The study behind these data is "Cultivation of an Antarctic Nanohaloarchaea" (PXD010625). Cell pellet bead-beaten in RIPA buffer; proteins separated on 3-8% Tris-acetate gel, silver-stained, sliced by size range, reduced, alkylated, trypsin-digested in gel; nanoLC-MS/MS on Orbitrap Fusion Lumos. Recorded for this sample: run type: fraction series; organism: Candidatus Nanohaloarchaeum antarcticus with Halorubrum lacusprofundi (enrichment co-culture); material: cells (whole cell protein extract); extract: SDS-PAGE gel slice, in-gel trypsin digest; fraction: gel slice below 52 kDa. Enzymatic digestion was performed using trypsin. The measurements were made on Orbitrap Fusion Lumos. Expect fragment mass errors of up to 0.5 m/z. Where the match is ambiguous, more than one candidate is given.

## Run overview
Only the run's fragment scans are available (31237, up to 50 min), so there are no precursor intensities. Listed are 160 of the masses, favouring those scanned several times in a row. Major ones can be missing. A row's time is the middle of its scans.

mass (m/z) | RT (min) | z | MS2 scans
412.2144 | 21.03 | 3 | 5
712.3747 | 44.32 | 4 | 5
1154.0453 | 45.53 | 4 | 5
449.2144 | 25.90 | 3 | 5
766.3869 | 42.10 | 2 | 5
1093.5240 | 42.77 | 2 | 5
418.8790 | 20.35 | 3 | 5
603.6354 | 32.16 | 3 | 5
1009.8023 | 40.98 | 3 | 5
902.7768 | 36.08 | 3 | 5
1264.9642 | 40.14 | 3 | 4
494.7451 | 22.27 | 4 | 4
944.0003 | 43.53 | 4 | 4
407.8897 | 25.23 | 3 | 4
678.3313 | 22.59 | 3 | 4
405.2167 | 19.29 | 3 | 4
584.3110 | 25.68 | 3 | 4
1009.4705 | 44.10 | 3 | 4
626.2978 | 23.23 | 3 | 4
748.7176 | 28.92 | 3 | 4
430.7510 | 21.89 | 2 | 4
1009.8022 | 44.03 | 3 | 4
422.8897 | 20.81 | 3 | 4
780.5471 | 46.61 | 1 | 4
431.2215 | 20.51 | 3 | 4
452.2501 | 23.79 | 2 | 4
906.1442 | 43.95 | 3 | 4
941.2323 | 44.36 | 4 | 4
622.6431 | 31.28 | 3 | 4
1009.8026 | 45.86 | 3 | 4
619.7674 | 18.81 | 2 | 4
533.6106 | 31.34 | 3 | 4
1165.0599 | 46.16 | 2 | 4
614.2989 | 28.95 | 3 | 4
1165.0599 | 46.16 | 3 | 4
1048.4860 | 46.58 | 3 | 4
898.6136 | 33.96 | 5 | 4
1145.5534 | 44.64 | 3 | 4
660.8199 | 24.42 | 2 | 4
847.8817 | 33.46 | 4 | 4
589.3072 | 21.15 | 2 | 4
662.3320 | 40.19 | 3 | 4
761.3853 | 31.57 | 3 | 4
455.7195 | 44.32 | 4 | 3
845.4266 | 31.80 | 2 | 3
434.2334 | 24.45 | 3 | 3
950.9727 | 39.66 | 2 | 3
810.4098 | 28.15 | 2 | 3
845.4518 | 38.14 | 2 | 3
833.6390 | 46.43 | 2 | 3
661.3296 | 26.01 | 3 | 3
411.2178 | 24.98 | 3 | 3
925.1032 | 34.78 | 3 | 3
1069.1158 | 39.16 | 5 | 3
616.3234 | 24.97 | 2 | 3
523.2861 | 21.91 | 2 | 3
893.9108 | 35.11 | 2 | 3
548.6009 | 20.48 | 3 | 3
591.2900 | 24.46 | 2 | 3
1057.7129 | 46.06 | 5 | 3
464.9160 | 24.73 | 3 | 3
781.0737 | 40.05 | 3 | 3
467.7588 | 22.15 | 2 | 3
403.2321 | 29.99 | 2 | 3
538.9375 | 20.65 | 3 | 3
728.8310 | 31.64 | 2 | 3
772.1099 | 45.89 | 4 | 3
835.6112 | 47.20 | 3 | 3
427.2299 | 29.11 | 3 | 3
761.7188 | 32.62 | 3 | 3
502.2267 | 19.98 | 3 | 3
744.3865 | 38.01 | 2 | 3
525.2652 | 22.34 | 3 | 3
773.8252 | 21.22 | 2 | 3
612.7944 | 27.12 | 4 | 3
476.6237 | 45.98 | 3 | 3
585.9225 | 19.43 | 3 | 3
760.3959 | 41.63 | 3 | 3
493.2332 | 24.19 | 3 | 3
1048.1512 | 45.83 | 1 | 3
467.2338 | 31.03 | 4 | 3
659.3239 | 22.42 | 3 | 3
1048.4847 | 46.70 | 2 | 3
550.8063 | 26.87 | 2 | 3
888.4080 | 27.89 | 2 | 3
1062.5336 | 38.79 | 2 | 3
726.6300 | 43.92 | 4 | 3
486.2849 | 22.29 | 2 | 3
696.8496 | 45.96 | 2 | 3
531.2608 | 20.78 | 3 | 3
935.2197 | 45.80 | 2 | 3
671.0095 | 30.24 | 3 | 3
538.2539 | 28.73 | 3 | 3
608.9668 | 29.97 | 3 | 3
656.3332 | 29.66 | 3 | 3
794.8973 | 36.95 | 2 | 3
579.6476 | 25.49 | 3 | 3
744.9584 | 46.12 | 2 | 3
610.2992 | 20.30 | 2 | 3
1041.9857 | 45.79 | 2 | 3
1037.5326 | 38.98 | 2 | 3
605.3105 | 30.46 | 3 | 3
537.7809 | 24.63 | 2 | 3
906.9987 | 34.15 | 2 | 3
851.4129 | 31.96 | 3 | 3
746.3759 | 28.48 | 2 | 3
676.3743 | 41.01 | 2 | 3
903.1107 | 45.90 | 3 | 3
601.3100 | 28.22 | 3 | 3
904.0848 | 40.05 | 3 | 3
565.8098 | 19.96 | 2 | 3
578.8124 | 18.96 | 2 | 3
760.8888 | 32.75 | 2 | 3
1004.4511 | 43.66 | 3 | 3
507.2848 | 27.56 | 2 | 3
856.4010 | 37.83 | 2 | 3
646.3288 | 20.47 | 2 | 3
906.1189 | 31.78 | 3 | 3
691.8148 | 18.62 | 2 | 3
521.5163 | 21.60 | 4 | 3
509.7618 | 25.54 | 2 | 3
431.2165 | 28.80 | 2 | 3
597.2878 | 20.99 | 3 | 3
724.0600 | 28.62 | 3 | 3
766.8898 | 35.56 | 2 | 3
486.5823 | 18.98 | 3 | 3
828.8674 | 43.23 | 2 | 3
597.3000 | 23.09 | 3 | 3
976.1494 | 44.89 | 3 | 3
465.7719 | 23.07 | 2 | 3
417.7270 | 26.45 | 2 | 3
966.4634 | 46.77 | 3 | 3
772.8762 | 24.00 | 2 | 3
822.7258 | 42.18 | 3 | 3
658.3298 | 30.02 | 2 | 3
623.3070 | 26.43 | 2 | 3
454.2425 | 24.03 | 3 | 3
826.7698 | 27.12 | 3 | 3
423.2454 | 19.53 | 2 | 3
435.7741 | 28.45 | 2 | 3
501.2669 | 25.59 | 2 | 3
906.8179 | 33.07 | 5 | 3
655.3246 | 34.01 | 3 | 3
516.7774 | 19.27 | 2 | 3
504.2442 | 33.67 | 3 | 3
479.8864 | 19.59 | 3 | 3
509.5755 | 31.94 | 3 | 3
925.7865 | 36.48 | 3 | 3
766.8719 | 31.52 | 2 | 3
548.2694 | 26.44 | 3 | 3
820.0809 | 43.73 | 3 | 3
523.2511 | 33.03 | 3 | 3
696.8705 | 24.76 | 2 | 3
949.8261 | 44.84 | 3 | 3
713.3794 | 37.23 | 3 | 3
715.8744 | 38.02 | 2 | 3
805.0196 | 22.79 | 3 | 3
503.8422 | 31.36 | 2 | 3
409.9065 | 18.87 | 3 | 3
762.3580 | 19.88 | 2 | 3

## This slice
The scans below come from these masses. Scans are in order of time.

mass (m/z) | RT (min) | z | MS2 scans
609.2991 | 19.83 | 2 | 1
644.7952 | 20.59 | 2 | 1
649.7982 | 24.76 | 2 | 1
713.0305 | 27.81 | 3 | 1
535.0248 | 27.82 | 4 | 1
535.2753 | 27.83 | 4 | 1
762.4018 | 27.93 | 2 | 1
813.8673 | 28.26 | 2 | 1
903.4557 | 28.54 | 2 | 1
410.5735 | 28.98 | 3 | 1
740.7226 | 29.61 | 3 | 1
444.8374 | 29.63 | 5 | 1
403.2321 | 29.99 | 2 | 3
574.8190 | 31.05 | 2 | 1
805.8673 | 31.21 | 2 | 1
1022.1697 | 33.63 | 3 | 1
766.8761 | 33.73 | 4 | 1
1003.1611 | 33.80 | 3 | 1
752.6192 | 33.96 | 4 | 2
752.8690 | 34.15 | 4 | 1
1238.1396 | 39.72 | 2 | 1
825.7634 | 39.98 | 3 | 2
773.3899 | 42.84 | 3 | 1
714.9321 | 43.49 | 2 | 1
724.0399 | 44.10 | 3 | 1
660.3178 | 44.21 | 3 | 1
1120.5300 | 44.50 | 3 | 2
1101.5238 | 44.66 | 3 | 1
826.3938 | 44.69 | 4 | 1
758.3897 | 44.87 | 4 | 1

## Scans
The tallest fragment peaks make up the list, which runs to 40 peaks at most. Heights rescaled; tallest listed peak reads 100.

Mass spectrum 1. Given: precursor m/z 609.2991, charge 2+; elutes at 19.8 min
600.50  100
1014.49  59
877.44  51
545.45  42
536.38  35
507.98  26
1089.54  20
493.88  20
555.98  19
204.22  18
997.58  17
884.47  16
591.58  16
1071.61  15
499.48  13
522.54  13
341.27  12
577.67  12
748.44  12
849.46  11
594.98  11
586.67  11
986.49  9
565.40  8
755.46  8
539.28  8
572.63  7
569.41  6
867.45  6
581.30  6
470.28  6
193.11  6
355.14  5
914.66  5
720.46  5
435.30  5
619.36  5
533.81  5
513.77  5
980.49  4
Peak annotations:
a_2: 193.11
y_2: 204.22
y_3: 341.27
a_4: 435.30
y_4: 470.28
y_8(2+): 499.48
b_8(2+): 507.98
b_9(2+): 536.38
y_5-H2O: 581.30
p-H2O(2+): 600.50
b_5: 619.36
a_6: 720.46
b_6: 748.44
y_6: 755.46
a_7: 849.46
y_7-NH3: 867.45
b_7: 877.44
y_7: 884.47
y_8-NH3: 980.49
y_8: 997.58
b_8: 1014.49
b_9: 1071.61
Top hit: GYIEREEHGK [confident, 99%]

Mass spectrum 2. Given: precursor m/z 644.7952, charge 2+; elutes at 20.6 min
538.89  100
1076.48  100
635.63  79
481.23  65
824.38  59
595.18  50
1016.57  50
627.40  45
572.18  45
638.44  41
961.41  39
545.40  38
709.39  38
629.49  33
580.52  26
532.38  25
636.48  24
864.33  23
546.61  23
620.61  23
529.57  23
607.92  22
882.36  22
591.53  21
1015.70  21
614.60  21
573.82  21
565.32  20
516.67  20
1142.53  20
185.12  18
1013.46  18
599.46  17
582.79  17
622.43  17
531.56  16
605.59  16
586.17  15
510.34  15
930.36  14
Peak annotations:
a_2: 185.12
y_9(2+): 481.23
y_10(2+): 538.89
y_11(2+): 595.18
y_6: 622.43
p-H2O(2+): 635.63
y_7: 709.39
y_8: 824.38
b_9-H2O: 864.33
b_9: 882.36
y_9: 961.41
b_10: 1013.46
y_10: 1076.48
b_11: 1142.53
Top hit: VIDHDSAGSMEK [confident, 99%]

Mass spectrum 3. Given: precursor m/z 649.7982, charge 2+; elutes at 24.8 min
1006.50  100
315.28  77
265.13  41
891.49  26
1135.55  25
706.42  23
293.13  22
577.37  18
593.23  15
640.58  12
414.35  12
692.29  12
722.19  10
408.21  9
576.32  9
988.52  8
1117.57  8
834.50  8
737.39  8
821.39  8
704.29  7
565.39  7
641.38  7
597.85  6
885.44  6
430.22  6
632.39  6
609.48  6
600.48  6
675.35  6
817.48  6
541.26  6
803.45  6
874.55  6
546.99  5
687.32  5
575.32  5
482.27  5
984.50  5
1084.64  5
Peak annotations:
a_2: 265.13
b_2: 293.13
y_3: 315.28
b_3: 408.21
y_4: 414.35
b_5-H2O: 575.32
b_5-NH3: 576.32
y_5: 577.37
b_5: 593.23
p-H2O(2+): 640.58
b_6-H2O: 704.29
y_6: 706.42
b_6: 722.19
y_7-NH3: 817.48
y_7: 834.50
y_8-NH3: 874.55
b_7: 885.44
y_8: 891.49
b_8: 984.50
y_9-H2O: 988.52
y_9: 1006.50
y_10-H2O: 1117.57
y_10: 1135.55
Top hit: YEDGQEYVPAK [confident, 99%]

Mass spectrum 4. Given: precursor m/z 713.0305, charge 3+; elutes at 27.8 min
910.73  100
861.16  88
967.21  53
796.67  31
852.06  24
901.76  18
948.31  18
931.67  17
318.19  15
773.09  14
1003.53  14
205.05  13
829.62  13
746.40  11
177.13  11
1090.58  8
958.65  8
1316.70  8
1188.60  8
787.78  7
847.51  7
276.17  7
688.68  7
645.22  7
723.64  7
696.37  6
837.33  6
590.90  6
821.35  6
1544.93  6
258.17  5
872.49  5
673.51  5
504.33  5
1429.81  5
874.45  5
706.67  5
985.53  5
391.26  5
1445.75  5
Peak annotations:
a_2: 177.13
b_2: 205.05
y_2-H2O: 258.17
y_2: 276.17
b_3: 318.19
y_3: 391.26
y_4: 504.33
y_17(3+): 645.22
b_13(2+): 696.37
y_6: 746.40
y_14(2+): 796.67
y_7: 847.51
y_15-H2O(2+): 852.06
y_15(2+): 861.16
b_16(2+): 874.45
y_16-H2O(2+) or y_16-NH3(2+): 901.76
y_16(2+): 910.73
b_17(2+): 931.67
y_8: 948.31
y_17(2+): 967.21
b_10: 1090.58
Top hit: GFLVETDRDGVTTNKIDEK [confident, 99%]

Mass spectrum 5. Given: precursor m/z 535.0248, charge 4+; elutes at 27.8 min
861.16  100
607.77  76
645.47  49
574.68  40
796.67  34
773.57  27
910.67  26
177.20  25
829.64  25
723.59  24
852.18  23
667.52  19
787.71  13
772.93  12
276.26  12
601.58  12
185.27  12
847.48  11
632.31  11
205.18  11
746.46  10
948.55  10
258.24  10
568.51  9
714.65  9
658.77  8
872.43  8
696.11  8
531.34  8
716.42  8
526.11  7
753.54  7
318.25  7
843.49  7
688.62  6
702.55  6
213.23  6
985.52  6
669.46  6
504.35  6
Same neutral mass as scan 4, in a different charge state and at about the same time. The peaks in common include scan 4's y_2, y_4, y_6, y_7, y_8, y_14(2+), y_15(2+) and y_16(2+).
Peak annotations:
a_2: 177.20
b_2: 205.18
y_2-H2O: 258.24
y_2: 276.26
b_3: 318.25
y_4: 504.35
y_14(3+): 531.34
y_15(3+): 574.68
y_11-H2O(2+) or y_16-H2O(3+): 601.58
y_16(3+): 607.77
y_5: 632.31
y_17(3+) or b_12(2+): 645.47
y_12(2+): 688.62
y_6: 746.46
b_14(2+): 753.54
y_14(2+): 796.67
y_7: 847.48
y_15-H2O(2+): 852.18
y_15(2+): 861.16
y_16(2+): 910.67
y_8: 948.55
Top hit: GFLVETDRDGVTTNKIDEK [confident, 99%]

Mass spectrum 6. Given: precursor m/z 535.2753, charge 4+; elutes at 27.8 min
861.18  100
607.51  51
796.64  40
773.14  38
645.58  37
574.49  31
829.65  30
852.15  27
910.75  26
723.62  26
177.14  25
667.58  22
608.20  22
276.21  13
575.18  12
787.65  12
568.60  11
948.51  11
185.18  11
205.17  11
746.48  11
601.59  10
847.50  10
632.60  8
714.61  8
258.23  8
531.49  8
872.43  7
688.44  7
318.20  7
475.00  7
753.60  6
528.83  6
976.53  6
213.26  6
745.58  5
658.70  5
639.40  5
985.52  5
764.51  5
Peak annotations:
a_2: 177.14
b_2: 205.17
y_2-H2O: 258.23
y_2: 276.21
b_3: 318.20
y_8(2+): 475.00
y_14(3+): 531.49
y_15(3+): 574.49
y_11-H2O(2+) or y_16-H2O(3+): 601.59
y_16(3+): 607.51
y_5: 632.60
y_12(2+): 688.44
y_6: 746.48
b_14(2+): 753.60
y_14-H2O(2+): 787.65
y_14(2+): 796.64
y_7: 847.50
y_15-H2O(2+): 852.15
y_15(2+): 861.18
y_16(2+): 910.75
y_8: 948.51
Top hit: GFLVETDRDGVTTNKIDEK as its M+1 isotope [confident, 99%]

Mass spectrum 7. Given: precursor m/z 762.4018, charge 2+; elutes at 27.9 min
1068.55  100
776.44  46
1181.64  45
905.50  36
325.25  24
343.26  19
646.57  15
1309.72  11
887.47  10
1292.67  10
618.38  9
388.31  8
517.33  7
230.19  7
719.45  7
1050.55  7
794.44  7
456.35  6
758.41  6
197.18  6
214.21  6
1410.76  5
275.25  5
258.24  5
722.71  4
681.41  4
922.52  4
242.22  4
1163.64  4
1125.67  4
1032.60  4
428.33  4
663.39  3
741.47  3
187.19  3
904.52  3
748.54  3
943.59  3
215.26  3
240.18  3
Peak annotations:
a_2: 187.19
b_2-H2O: 197.18
y_2-NH3: 258.24
y_2: 275.25
b_3-H2O: 325.25
b_3: 343.26
y_3: 388.31
a_4: 428.33
b_4: 456.35
y_4: 517.33
y_5: 618.38
y_11-H2O(2+): 646.57
y_6: 719.45
b_6: 748.54
y_7-H2O: 758.41
y_7: 776.44
y_8-H2O: 887.47
y_8: 905.50
y_9-H2O: 1050.55
y_9: 1068.55
y_10-H2O: 1163.64
y_10: 1181.64
y_11-NH3: 1292.67
y_11: 1309.72
y_12: 1410.76
Top hit: ITQIYEGTTEIQK [confident, 99%]

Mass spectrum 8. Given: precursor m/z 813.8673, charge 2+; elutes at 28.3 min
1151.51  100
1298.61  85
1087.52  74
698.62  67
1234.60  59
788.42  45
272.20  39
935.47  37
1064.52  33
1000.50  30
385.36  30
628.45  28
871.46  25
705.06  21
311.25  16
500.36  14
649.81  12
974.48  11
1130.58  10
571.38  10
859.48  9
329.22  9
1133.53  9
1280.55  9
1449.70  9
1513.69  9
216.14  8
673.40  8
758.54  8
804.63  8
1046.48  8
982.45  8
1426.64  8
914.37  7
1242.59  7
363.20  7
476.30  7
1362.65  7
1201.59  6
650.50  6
Peak annotations:
y_2: 272.20
b_3-H2O: 311.25
b_3: 329.22
y_3: 385.36
b_4: 476.30
y_4: 500.36
y_5: 571.38
y_6: 628.45
y_11(2+): 649.81
y_12-H2O(2+): 705.06
y_7: 788.42
y_8: 935.47
b_8-NH3: 982.45
y_9-H2O: 1046.48
y_9: 1064.52
y_10-H2O: 1133.53
y_10: 1151.51
b_11: 1242.59
y_11-H2O: 1280.55
y_11: 1298.61
y_12: 1426.64
y_13: 1513.69
Top hit: ISQFSEM(ox)C(cam)GADIPR [confident, 99%]

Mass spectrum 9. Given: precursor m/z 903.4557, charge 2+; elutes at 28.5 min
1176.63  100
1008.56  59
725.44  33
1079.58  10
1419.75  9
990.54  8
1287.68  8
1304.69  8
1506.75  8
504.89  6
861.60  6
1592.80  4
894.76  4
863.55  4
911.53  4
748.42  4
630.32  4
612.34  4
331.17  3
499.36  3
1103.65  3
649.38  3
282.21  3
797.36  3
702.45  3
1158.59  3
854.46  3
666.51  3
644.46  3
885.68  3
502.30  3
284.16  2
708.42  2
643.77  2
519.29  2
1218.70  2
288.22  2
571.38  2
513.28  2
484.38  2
Peak annotations:
b_3-H2O: 282.21
y_2: 288.22
b_5-H2O: 484.38
b_5: 502.30
y_10(2+): 504.89
y_5: 571.38
b_6-H2O: 612.34
b_6: 630.32
y_7-NH3: 708.42
y_7: 725.44
y_8: 854.46
y_9: 911.53
y_10-H2O: 990.54
y_10: 1008.56
y_11: 1079.58
y_12-H2O: 1158.59
y_12: 1176.63
b_13-NH3: 1218.70
y_13-NH3: 1287.68
y_13: 1304.69
y_14: 1419.75
y_15: 1506.75
Top hit: LSVSDQPAPGEPGPGEIR [confident, 99%]

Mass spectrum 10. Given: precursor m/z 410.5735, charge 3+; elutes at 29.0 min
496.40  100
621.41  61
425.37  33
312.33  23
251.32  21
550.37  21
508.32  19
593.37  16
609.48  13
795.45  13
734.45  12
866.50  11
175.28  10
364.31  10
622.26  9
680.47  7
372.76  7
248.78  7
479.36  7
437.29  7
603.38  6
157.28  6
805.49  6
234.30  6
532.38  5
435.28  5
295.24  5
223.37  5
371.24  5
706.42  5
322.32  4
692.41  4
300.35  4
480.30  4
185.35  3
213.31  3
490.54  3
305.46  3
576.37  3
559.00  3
Peak annotations:
y_1: 175.28
y_3(2+): 213.31
y_4(2+): 248.78
b_2: 251.32
y_2-NH3: 295.24
y_5(2+): 305.46
y_2: 312.33
b_3: 364.31
y_3: 425.37
b_4: 435.28
y_4-NH3: 479.36
y_9(2+): 490.54
y_4: 496.40
b_5-H2O: 532.38
b_5: 550.37
y_10(2+): 559.00
a_6: 593.37
b_6-H2O: 603.38
y_5: 609.48
b_6: 621.41
b_6+i: 622.26
y_6: 680.47
b_7: 734.45
y_7: 795.45
b_8: 805.49
y_8: 866.50
Top hit: LHLADAIAIHR [confident, 99%]

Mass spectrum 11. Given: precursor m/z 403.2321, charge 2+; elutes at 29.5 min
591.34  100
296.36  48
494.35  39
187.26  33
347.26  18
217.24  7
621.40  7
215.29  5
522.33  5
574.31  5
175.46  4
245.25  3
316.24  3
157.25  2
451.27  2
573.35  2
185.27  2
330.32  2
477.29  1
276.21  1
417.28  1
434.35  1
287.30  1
Peak annotations:
a_2: 187.26
b_2: 215.29
y_2: 276.21
y_5(2+): 296.36
y_3: 347.26
y_4: 494.35
y_5-NH3: 574.31
y_5: 591.34
Top hit: TLPFATR [probable, 95%]

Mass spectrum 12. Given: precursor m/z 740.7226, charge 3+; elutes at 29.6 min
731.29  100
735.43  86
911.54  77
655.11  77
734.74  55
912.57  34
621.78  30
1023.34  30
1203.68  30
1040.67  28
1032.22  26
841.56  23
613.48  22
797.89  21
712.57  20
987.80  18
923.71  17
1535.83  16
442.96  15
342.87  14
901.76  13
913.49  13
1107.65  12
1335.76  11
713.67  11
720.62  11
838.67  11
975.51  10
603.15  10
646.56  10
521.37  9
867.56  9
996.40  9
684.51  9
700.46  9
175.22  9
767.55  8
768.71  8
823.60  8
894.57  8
Peak annotations:
y_1: 175.22
y_7(2+): 442.96
y_16(3+): 621.78
y_11(2+): 655.11
y_5: 684.51
y_12(2+): 712.57
p-H2O(3+): 734.74
y_7-NH3: 867.56
b_16(2+): 901.76
b_8: 911.54
b_8+i: 912.57
y_17-H2O(2+): 987.80
y_17(2+) or y_8-NH3: 996.40
b_18(2+): 1023.34
b_10: 1107.65
b_12: 1335.76
b_14: 1535.83
Top hit: NLEGIRIDPVVEAEHESRR as its M+1 isotope [probable, 90%]

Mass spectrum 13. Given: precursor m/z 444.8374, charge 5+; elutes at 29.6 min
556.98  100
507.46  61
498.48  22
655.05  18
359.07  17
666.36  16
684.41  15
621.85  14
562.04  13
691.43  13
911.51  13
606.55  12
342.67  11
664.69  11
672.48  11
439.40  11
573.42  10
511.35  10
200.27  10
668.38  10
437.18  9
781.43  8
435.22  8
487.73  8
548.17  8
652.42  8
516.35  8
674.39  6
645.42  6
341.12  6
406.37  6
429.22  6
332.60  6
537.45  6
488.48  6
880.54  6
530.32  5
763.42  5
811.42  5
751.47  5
Peak annotations:
a_2: 200.27
y_5(2+) or b_6(2+): 342.67
y_11(3+): 437.18
y_8(2+): 507.46
y_4-NH3: 530.32
y_9(2+): 556.98
y_10(2+): 606.55
y_16(3+): 621.85
y_11(2+): 655.05
y_17(3+): 664.69
b_6-NH3 or y_5-H2O: 666.36
b_12(2+): 668.38
y_5: 684.41
b_8: 911.51
Top hit: NLEGIRIDPVVEAEHESRR as its M+1 isotope [confident, 99%]

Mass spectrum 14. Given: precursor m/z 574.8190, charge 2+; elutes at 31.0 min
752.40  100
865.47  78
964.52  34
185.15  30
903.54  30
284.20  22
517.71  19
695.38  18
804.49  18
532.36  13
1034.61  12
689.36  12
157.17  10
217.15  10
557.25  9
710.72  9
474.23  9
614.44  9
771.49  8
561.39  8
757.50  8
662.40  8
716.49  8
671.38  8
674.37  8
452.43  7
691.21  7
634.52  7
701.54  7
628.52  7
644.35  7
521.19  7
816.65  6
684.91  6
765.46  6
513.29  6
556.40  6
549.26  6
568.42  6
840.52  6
Peak annotations:
a_2: 157.17
b_2: 185.15
b_3: 284.20
y_5: 532.36
b_7: 674.37
y_6: 695.38
y_7: 752.40
y_8: 865.47
y_9: 964.52
Top hit: ALVIGYGD(cam)VGK [likely, 65%]

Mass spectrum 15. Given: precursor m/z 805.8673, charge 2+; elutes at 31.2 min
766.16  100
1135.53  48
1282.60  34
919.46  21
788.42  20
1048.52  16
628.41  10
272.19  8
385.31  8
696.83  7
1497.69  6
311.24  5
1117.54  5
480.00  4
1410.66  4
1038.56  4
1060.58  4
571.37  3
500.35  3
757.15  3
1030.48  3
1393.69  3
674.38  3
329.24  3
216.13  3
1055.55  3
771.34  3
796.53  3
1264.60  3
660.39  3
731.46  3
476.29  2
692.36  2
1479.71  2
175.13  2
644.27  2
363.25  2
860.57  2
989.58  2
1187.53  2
Compared with scan 8, this peptide measures about 16.00 Da lighter. Shared peaks include that scan's b_3, b_4, y_2, y_3, y_4, y_5, y_6 and y_7. Shifted by that mass: that scan's y_8 to 919.46, y_9 to 1048.52, y_10 to 1135.53, y_11 to 1282.60, y_12 to 1410.66.
Peak annotations:
y_1: 175.13
y_2: 272.19
b_3-H2O: 311.24
b_3: 329.24
y_3: 385.31
b_4: 476.29
y_4: 500.35
y_5: 571.37
y_6: 628.41
b_6-H2O: 674.38
b_6: 692.36
y_12-H2O(2+): 696.83
y_7-NH3: 771.34
y_7: 788.42
y_8: 919.46
y_9-H2O: 1030.48
y_9: 1048.52
y_10-H2O: 1117.54
y_10: 1135.53
y_11-H2O: 1264.60
y_11: 1282.60
y_12-NH3: 1393.69
y_12: 1410.66
y_13-H2O: 1479.71
y_13: 1497.69
Top hit: ISQFSEMC(cam)GADIPR [confident, 99%]

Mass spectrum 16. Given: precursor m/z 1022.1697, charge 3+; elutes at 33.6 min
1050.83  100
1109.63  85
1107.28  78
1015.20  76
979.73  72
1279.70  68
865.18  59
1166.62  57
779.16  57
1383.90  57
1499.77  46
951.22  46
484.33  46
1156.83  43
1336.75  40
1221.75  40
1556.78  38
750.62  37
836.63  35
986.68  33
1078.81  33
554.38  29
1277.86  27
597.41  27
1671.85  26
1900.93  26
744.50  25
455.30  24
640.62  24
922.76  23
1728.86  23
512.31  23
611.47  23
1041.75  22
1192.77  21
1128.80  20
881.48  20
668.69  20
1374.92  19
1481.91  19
Peak annotations:
y_4: 484.33
b_11(2+): 554.38
y_5: 597.41
b_13(2+): 611.47
y_11(2+): 640.62
y_6: 744.50
y_13(2+): 750.62
y_14(2+): 779.16
y_15(2+): 836.63
y_16(2+) or b_18(2+): 865.18
y_17(2+): 922.76
y_18(2+): 951.22
y_19(2+): 979.73
y_20(2+): 1015.20
y_21-H2O(2+): 1041.75
y_21(2+): 1050.83
y_22(2+): 1107.28
y_9: 1109.63
y_23(2+): 1156.83
y_10: 1166.62
y_25(2+): 1277.86
y_11: 1279.70
y_12 or b_14: 1336.75
y_27-H2O(2+): 1374.92
y_27(2+): 1383.90
y_13: 1499.77
y_14: 1556.78
y_15: 1671.85
y_16 or b_18: 1728.86
y_18: 1900.93
Top hit: LANPDLEVIAAGGDGDGYGIGGNH(cam)FIHTAR [unlikely, 30%]; else LANPDLEVIAAGGDGD(cam)GYGIGGNHFIHTAR [unlikely, 25%]; else LANPDLEVIAAGGD(cam)GDGYGIGGNHFIHTAR [unlikely, 5%]

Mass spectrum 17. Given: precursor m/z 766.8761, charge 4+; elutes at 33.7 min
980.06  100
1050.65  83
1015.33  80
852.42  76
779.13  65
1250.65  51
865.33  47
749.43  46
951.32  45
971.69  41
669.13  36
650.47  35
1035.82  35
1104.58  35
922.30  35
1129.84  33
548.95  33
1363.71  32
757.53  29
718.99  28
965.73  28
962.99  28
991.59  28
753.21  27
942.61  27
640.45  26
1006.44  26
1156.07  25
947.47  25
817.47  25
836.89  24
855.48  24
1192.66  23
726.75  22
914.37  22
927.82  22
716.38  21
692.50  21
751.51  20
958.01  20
Peak annotations:
y_11(2+): 640.45
b_7: 753.21
y_14(2+): 779.13
y_15(2+): 836.89
b_8: 852.42
y_16(2+) or b_18(2+): 865.33
y_17(2+): 922.30
b_9-H2O: 947.47
y_18(2+): 951.32
b_9: 965.73
y_20(2+): 1015.33
y_21(2+): 1050.65
Top hit: LANPDLEVIAAGGDGDGYGIGGNH(cam)FIHTAR [unlikely, 15%]; else LANPDLEVIAAGGDGDGYGIGGNHFIH(cam)TAR [unlikely, 15%]

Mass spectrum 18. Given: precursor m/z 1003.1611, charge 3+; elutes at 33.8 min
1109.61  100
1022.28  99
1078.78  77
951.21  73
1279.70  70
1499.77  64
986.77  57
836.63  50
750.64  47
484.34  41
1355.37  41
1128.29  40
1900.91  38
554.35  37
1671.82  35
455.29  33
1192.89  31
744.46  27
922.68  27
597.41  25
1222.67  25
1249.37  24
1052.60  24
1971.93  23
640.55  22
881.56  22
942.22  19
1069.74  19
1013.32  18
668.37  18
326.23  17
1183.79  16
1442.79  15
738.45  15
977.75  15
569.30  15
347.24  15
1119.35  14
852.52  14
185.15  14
Peak annotations:
b_2: 185.15
y_3: 347.24
y_4: 484.34
b_11(2+): 554.35
y_5: 597.41
y_12(2+): 640.55
y_6: 744.46
y_14(2+): 750.64
y_16(2+): 836.63
b_8: 852.52
y_7: 881.56
y_18(2+): 922.68
y_19-H2O(2+) or y_28(3+): 942.22
y_19(2+): 951.21
y_20(2+): 986.77
y_21-H2O(2+) or y_21-NH3(2+): 1013.32
y_21(2+): 1022.28
y_9: 1052.60
y_22-H2O(2+): 1069.74
y_22(2+): 1078.78
y_10: 1109.61
y_23-H2O(2+): 1119.35
y_23(2+): 1128.29
y_24-H2O(2+): 1183.79
y_24(2+): 1192.89
y_11: 1222.67
y_25(2+): 1249.37
y_12: 1279.70
y_27(2+): 1355.37
y_13: 1442.79
y_14: 1499.77
y_16: 1671.82
y_19: 1900.91
y_20: 1971.93
Top hit: LANPDLEVIAAGGDGDGYGIGGNHFIHTAR [confident, 99%]

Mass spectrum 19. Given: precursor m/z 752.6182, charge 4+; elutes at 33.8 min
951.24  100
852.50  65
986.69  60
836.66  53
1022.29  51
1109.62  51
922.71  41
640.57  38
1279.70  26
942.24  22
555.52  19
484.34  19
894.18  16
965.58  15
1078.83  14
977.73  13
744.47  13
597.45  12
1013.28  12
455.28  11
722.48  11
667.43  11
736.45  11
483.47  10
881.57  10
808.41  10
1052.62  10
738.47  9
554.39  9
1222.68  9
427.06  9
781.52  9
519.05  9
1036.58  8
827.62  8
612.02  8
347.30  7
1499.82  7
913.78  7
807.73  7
Same neutral mass as scan 18, in a different charge state and at about the same time. Shared peaks include scan 18's y_12(2+), y_14, y_16(2+), y_18(2+), y_19(2+), y_20(2+), y_21(2+) and y_22(2+).
Peak annotations:
y_3: 347.30
b_9(2+): 483.47
y_4: 484.34
b_10(2+): 519.05
b_11(2+): 554.39
y_10(2+): 555.52
y_5: 597.45
y_11(2+): 612.02
y_12(2+): 640.57
b_7-NH3: 736.45
y_6: 744.47
y_15(2+): 807.73
y_16(2+): 836.66
b_8: 852.50
y_7: 881.57
y_17(2+): 894.18
y_18(2+): 922.71
y_19(2+): 951.24
b_9: 965.58
y_20(2+): 986.69
y_21(2+): 1022.29
b_10: 1036.58
y_9: 1052.62
y_22(2+): 1078.83
y_10: 1109.62
y_11: 1222.68
y_12: 1279.70
y_14: 1499.82
Top hit: LANPDLEVIAAGGDGDGYGIGGNHFIHTAR [confident, 99%]

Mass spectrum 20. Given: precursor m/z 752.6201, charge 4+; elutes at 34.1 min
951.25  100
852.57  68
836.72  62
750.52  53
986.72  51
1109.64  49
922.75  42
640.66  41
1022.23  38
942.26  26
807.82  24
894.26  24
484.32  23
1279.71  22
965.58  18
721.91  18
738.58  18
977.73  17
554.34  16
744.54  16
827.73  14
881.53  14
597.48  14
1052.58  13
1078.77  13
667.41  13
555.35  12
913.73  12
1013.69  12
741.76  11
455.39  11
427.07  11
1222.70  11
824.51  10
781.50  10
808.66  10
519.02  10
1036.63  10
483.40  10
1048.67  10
Same precursor as scan 19 and at about the same time. Shared peaks include that scan's y_15(2+), y_16(2+), y_17(2+), y_18(2+), y_19(2+), y_20(2+), y_21(2+) and y_22(2+).
Peak annotations:
b_9(2+) or a_5: 483.40
y_4: 484.32
b_10(2+): 519.02
b_11(2+): 554.34
y_5: 597.48
y_12(2+): 640.66
y_13(2+): 721.91
y_6: 744.54
y_14(2+): 750.52
y_15(2+): 807.82
a_8: 824.51
y_16(2+): 836.72
b_8: 852.57
y_7: 881.53
y_17(2+): 894.26
y_18(2+): 922.75
y_19(2+): 951.25
b_9: 965.58
y_20(2+): 986.72
y_21(2+): 1022.23
b_10: 1036.63
y_9: 1052.58
y_22(2+): 1078.77
y_10: 1109.64
y_11: 1222.70
y_12: 1279.71
Top hit: LANPDLEVIAAGGDGDGYGIGGNHFIHTAR [confident, 99%]

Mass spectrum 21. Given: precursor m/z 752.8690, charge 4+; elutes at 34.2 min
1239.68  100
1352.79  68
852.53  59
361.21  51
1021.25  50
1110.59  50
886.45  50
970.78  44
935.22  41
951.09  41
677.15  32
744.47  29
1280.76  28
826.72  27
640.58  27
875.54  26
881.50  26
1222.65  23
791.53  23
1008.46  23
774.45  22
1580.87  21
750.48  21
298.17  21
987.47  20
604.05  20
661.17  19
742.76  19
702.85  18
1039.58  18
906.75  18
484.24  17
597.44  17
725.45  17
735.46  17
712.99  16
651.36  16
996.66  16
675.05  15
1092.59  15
Relative to scan 18, the neutral mass is about 0.99 Da heavier. Shared peaks include scan 18's b_8, y_4, y_5, y_6 and y_7.
Peak annotations:
y_4: 484.24
y_5: 597.44
a_7: 725.45
b_7-H2O: 735.46
y_6: 744.47
b_17-H2O(2+): 774.45
b_8: 852.53
y_7: 881.50
y_8: 996.66
y_10-H2O: 1092.59
y_10: 1110.59
y_12: 1280.76
Top hit: LANPDLEVIAAGGDGDGYGIGGN(deam)HFIHTAR [likely, 75%]

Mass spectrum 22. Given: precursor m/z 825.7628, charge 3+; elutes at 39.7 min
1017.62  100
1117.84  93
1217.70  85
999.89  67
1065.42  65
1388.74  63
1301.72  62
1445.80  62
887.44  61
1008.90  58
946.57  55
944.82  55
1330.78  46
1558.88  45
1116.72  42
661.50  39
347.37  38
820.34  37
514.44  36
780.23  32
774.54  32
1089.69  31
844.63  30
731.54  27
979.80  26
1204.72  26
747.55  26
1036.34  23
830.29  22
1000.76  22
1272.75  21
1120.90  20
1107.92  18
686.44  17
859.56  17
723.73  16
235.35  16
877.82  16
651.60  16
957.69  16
Peak annotations:
b_3: 347.37
b_6-NH3: 686.44
y_13(2+): 723.73
y_14(2+): 780.23
y_7: 859.56
y_16(2+): 887.44
y_17(2+): 944.82
y_8: 946.57
y_18(2+): 1008.90
y_9: 1017.62
y_19(2+): 1065.42
y_10: 1116.72
y_11: 1217.70
y_12: 1330.78
y_13: 1445.80
y_14: 1558.88
Top hit: AFQIQDDVLDLTVASEELGKQR [confident, 99%]

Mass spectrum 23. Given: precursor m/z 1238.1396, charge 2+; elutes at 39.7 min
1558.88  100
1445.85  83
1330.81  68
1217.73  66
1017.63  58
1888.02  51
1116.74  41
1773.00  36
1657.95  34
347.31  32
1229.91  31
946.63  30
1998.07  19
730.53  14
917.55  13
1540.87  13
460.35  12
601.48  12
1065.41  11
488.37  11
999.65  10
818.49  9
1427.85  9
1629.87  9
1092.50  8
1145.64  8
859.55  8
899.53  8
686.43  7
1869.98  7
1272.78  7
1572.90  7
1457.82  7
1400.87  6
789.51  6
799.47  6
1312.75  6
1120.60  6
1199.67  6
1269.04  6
The same neutral mass as scan 22, at another charge and at about the same time. Shared peaks include scan 22's y_8, y_9, y_10, y_11, y_12, y_13, y_14 and y_19(2+).
Peak annotations:
b_3: 347.31
b_4: 460.35
y_4: 488.37
y_5: 601.48
b_6-NH3: 686.43
y_6: 730.53
b_7: 818.49
y_7: 859.55
b_8-H2O: 899.53
b_8: 917.55
y_8: 946.63
y_9-H2O: 999.65
y_9: 1017.63
y_19(2+): 1065.41
y_10: 1116.74
b_10: 1145.64
y_11-H2O: 1199.67
y_11: 1217.73
y_12-H2O: 1312.75
y_12: 1330.81
y_13-H2O: 1427.85
y_13: 1445.85
y_14-H2O: 1540.87
y_14: 1558.88
y_15: 1657.95
y_16: 1773.00
y_17-H2O: 1869.98
y_17: 1888.02
y_18-H2O: 1998.07
Top hit: AFQIQDDVLDLTVASEELGKQR [confident, 99%]

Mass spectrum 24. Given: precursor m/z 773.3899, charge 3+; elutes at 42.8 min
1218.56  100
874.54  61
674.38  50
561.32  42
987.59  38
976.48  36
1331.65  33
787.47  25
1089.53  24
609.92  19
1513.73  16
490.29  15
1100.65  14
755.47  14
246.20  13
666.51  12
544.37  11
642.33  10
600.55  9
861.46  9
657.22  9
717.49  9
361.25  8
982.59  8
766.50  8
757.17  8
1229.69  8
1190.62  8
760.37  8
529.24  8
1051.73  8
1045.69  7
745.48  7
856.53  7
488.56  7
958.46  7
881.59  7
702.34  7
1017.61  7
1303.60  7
Peak annotations:
y_2: 246.20
y_3: 361.25
b_8(2+): 488.56
y_4: 490.29
y_5-NH3: 544.37
y_5: 561.32
b_10(2+): 609.92
b_11(2+): 666.51
y_6: 674.38
b_6: 760.37
b_13(2+): 766.50
y_7: 787.47
y_8-H2O: 856.53
b_7: 861.46
y_8: 874.54
b_8: 976.48
y_9: 987.59
b_9: 1089.53
y_10: 1100.65
a_10: 1190.62
b_10: 1218.56
y_11: 1229.69
b_11: 1331.65
b_13-H2O: 1513.73
Top hit: MRDLDETDLEILSLLAEDAR [confident, 99%]

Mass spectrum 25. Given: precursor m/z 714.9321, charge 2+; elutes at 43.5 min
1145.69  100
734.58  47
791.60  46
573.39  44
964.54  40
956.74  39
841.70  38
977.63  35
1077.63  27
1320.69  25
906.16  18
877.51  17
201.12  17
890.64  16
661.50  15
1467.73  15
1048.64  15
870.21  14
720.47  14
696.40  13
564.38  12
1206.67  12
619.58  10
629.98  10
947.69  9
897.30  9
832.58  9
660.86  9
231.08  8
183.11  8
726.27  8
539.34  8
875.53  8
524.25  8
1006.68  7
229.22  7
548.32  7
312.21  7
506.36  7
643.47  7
Peak annotations:
y_4: 506.36
b_6: 539.34
y_11-H2O(2+): 564.38
y_11(2+): 573.39
y_5: 619.58
y_12(2+): 629.98
y_6: 720.47
y_7: 791.60
y_8: 890.64
y_9: 977.63
y_10: 1048.64
y_11: 1145.69
Top hit: GIIPASVATLFAIR [confident, 99%]

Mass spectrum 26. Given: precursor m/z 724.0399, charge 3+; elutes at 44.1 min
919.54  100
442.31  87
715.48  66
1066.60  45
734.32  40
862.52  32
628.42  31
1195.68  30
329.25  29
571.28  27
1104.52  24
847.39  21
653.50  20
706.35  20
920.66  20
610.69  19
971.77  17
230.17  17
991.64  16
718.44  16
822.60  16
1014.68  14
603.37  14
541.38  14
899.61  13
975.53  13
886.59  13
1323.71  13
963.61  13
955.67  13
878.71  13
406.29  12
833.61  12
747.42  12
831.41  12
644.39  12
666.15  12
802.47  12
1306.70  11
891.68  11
Peak annotations:
b_2: 230.17
b_3: 329.25
y_4: 442.31
y_5: 541.38
b_5: 571.28
y_6: 628.42
y_12-H2O(2+): 653.50
a_6: 706.35
y_7: 715.48
b_6: 734.32
b_7: 847.39
y_8: 862.52
y_9: 919.54
y_9+i: 920.66
b_8: 975.53
y_10: 1066.60
b_9: 1104.52
y_11: 1195.68
y_12-NH3: 1306.70
y_12: 1323.71
Top hit: NDVLEYIQEFGFSSVPVVK [confident, 99%]

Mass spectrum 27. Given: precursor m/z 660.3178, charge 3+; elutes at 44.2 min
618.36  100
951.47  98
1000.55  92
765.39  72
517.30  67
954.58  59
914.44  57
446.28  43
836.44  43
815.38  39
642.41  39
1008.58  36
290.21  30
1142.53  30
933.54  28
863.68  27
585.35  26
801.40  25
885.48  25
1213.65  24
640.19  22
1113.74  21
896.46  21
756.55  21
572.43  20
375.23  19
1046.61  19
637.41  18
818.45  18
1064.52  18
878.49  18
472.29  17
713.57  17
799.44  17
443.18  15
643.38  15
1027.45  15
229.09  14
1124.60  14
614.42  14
Peak annotations:
b_2: 229.09
y_3: 375.23
y_4: 446.28
b_5: 472.29
y_5: 517.30
b_6: 585.35
y_6: 618.36
y_12(2+): 640.19
y_7: 765.39
b_8: 815.38
y_8-H2O: 818.45
y_8: 836.44
b_9-H2O: 896.46
b_9: 914.44
y_9: 951.47
b_10: 1027.45
y_10: 1064.52
b_11-H2O: 1124.60
b_11: 1142.53
b_12: 1213.65
Top hit: LDGEGIDDVIDAFTAAAER as its M+1 isotope [confident, 99%]

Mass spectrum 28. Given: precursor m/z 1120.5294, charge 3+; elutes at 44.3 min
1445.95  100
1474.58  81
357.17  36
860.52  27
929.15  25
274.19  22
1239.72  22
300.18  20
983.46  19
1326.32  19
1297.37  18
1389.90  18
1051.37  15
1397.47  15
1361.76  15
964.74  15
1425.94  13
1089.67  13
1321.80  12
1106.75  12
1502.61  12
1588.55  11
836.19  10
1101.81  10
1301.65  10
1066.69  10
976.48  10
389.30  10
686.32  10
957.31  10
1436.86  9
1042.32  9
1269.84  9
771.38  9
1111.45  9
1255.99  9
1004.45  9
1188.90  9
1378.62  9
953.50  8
Peak annotations:
y_2: 274.19
b_3: 357.17
y_3: 389.30
y_14(2+): 771.38
y_15(2+): 836.19
y_8: 860.52
y_17(2+): 929.15
y_9-H2O or b_17-H2O(2+): 957.31
b_9: 983.46
y_19(2+): 1051.37
y_20-H2O(2+): 1106.75
y_21(2+): 1188.90
y_22(2+): 1239.72
y_23(2+): 1297.37
y_24(2+): 1361.76
y_25(2+): 1397.47
y_26-H2O(2+): 1436.86
y_26(2+): 1445.95
y_27(2+): 1502.61
Top hit: (cam)-ALDLPAEDTFEEDADELRALLDEGAVDDVR [possible, 45%]; else ALD(cam)LPAEDTFEEDADELRALLDEGAVDDVR [unlikely, 20%]; else ALDLPAE(cam)DTFEEDADELRALLDEGAVDDVR [unlikely, 5%]

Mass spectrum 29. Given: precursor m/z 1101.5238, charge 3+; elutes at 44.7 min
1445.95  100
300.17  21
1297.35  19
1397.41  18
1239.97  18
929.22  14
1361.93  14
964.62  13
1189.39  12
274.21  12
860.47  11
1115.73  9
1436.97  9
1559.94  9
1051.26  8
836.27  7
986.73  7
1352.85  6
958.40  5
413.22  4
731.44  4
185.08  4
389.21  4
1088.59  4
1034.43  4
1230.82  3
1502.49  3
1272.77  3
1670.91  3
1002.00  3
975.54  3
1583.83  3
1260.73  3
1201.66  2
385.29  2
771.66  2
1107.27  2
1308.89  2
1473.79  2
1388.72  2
Peak annotations:
b_2: 185.08
y_2: 274.21
b_3: 300.17
a_4: 385.29
y_3: 389.21
b_4: 413.22
y_7: 731.44
y_14(2+): 771.66
y_15(2+): 836.27
y_8: 860.47
y_17(2+): 929.22
y_9-NH3: 958.40
y_9: 975.54
y_18(2+): 986.73
y_27(3+): 1002.00
y_19(2+): 1051.26
y_10: 1088.59
y_20(2+): 1115.73
y_21(2+): 1189.39
y_11: 1201.66
y_22-H2O(2+): 1230.82
y_22(2+): 1239.97
y_12: 1272.77
y_23(2+): 1297.35
y_24-H2O(2+): 1352.85
y_24(2+): 1361.93
y_25(2+): 1397.41
y_26-H2O(2+): 1436.97
y_26(2+): 1445.95
y_27(2+): 1502.49
y_28(2+): 1559.94
y_15: 1670.91
Top hit: ALDLPAEDTFEEDADELRALLDEGAVDDVR [confident, 99%]

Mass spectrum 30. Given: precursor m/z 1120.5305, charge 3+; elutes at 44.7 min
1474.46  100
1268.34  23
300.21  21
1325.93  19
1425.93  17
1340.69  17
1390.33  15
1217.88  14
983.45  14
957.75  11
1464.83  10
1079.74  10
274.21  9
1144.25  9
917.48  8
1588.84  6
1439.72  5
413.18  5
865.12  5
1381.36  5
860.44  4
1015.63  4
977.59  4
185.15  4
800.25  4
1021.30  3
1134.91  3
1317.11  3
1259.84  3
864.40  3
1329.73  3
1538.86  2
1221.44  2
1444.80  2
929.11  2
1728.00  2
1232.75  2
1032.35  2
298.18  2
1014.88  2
Peak annotations:
b_2: 185.15
y_2: 274.21
b_3: 300.21
b_4: 413.18
y_15(2+): 864.40
y_8: 917.48
b_17-H2O(2+): 929.11
y_17(2+): 957.75
y_26(3+): 983.45
y_9: 1032.35
y_19(2+): 1079.74
y_20(2+): 1144.25
y_21(2+): 1217.88
y_22(2+): 1268.34
y_23(2+): 1325.93
y_12: 1329.73
y_24-H2O(2+): 1381.36
y_24(2+): 1390.33
y_25(2+): 1425.93
y_26(2+): 1474.46
y_15: 1728.00
Top hit: ALDLPAEDTFEEDADELRALLDEGAVD(cam)DVR [unlikely, 20%]; else ALDLPAEDTFEEDADELRALLD(cam)EGAVDDVR [unlikely, 20%]; else ALDLPAEDTFEEDADELRALLDEGAVDD(cam)VR [unlikely, 20%]; else ALDLPAEDTFEEDADELRALLDE(cam)GAVDDVR [unlikely, 15%]

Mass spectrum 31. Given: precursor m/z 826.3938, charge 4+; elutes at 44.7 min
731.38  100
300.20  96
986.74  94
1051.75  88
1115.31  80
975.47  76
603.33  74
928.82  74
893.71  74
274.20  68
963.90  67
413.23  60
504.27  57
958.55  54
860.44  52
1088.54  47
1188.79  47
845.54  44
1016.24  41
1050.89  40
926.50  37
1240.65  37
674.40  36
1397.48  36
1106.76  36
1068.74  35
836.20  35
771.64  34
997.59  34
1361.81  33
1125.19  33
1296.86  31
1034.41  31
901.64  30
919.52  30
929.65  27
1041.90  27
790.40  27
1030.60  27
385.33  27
Same neutral mass as scan 29, at another charge and at about the same time. Shared peaks include scan 29's y_10, y_14(2+), y_15(2+), y_18(2+), y_19(2+), y_20(2+), y_24(2+) and y_25(2+).
Peak annotations:
y_2: 274.20
b_3: 300.20
a_4: 385.33
b_4: 413.23
y_4: 504.27
y_5: 603.33
y_6: 674.40
y_7: 731.38
y_14(2+): 771.64
y_15(2+): 836.20
y_8: 860.44
y_16(2+): 893.71
b_9: 926.50
y_17(2+) or b_17-H2O(2+): 928.82
y_9: 975.47
y_18(2+): 986.74
b_18(2+): 1016.24
y_19(2+): 1050.89
b_19(2+): 1051.75
y_10: 1088.54
y_20(2+): 1115.31
y_24(2+): 1361.81
y_25(2+): 1397.48
Top hit: ALDLPAEDTFEEDADELRALLDEGAVDDVR [confident, 99%]

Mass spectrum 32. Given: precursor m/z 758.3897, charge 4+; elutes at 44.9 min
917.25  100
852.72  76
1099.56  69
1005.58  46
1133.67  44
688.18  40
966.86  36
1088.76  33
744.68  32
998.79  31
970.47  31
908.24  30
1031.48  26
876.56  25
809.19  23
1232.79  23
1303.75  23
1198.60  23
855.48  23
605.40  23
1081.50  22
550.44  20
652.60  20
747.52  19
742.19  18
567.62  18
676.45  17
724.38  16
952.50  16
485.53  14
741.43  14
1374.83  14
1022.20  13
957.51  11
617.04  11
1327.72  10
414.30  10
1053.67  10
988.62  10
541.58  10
Peak annotations:
b_9(2+): 550.44
y_10(2+): 567.62
y_5: 605.40
y_11(2+): 617.04
y_12(2+): 652.60
y_6: 676.45
y_13(2+): 688.18
b_6-H2O: 724.38
y_14(2+): 744.68
y_7: 747.52
y_15(2+): 809.19
y_16(2+): 852.72
b_7: 855.48
y_8: 876.56
y_17(2+): 917.25
b_8-H2O: 952.50
y_18-H2O(2+): 957.51
y_18(2+): 966.86
b_8: 970.47
y_9-NH3: 988.62
y_9: 1005.58
y_19-H2O(2+): 1022.20
y_19(2+): 1031.48
b_9-H2O: 1081.50
y_20(2+): 1088.76
b_9: 1099.56
y_10: 1133.67
b_10: 1198.60
y_11: 1232.79
y_12: 1303.75
b_11: 1327.72
y_13: 1374.83
Top hit: EDLRNNLDEVESELAAVKEEAAGFLLR [confident, 99%]

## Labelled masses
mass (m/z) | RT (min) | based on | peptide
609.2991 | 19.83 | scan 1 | GYIEREEHGK
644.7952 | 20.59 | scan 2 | VIDHDSAGSMEK
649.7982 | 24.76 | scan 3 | YEDGQEYVPAK
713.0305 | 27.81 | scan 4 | GFLVETDRDGVTTNKIDEK
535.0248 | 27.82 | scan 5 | GFLVETDRDGVTTNKIDEK
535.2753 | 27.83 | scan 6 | GFLVETDRDGVTTNKIDEK as its M+1 isotope
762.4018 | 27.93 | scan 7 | ITQIYEGTTEIQK
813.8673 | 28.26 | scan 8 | ISQFSEM(ox)C(cam)GADIPR
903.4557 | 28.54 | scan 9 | LSVSDQPAPGEPGPGEIR
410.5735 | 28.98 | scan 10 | LHLADAIAIHR
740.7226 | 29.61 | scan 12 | NLEGIRIDPVVEAEHESRR as its M+1 isotope
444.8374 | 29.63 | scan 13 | NLEGIRIDPVVEAEHESRR as its M+1 isotope
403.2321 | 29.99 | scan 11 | TLPFATR
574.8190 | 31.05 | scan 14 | ALVIGYGD(cam)VGK (uncertain)
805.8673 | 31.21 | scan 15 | ISQFSEMC(cam)GADIPR
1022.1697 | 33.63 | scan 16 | LANPDLEVIAAGGDGDGYGIGGNH(cam)FIHTAR (only a guess)
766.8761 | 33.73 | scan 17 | LANPDLEVIAAGGDGDGYGIGGNH(cam)FIHTAR (only a guess)
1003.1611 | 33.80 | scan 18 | LANPDLEVIAAGGDGDGYGIGGNHFIHTAR
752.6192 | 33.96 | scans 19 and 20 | LANPDLEVIAAGGDGDGYGIGGNHFIHTAR
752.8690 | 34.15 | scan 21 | LANPDLEVIAAGGDGDGYGIGGN(deam)HFIHTAR (uncertain)
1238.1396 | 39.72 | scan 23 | AFQIQDDVLDLTVASEELGKQR
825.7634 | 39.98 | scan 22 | AFQIQDDVLDLTVASEELGKQR
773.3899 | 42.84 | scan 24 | MRDLDETDLEILSLLAEDAR
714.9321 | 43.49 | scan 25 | GIIPASVATLFAIR
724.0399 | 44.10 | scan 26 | NDVLEYIQEFGFSSVPVVK
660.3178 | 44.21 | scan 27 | LDGEGIDDVIDAFTAAAER as its M+1 isotope
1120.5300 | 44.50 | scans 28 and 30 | (cam)-ALDLPAEDTFEEDADELRALLDEGAVDDVR (only a guess)
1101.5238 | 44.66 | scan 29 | ALDLPAEDTFEEDADELRALLDEGAVDDVR
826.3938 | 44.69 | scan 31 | ALDLPAEDTFEEDADELRALLDEGAVDDVR
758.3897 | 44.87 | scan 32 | EDLRNNLDEVESELAAVKEEAAGFLLR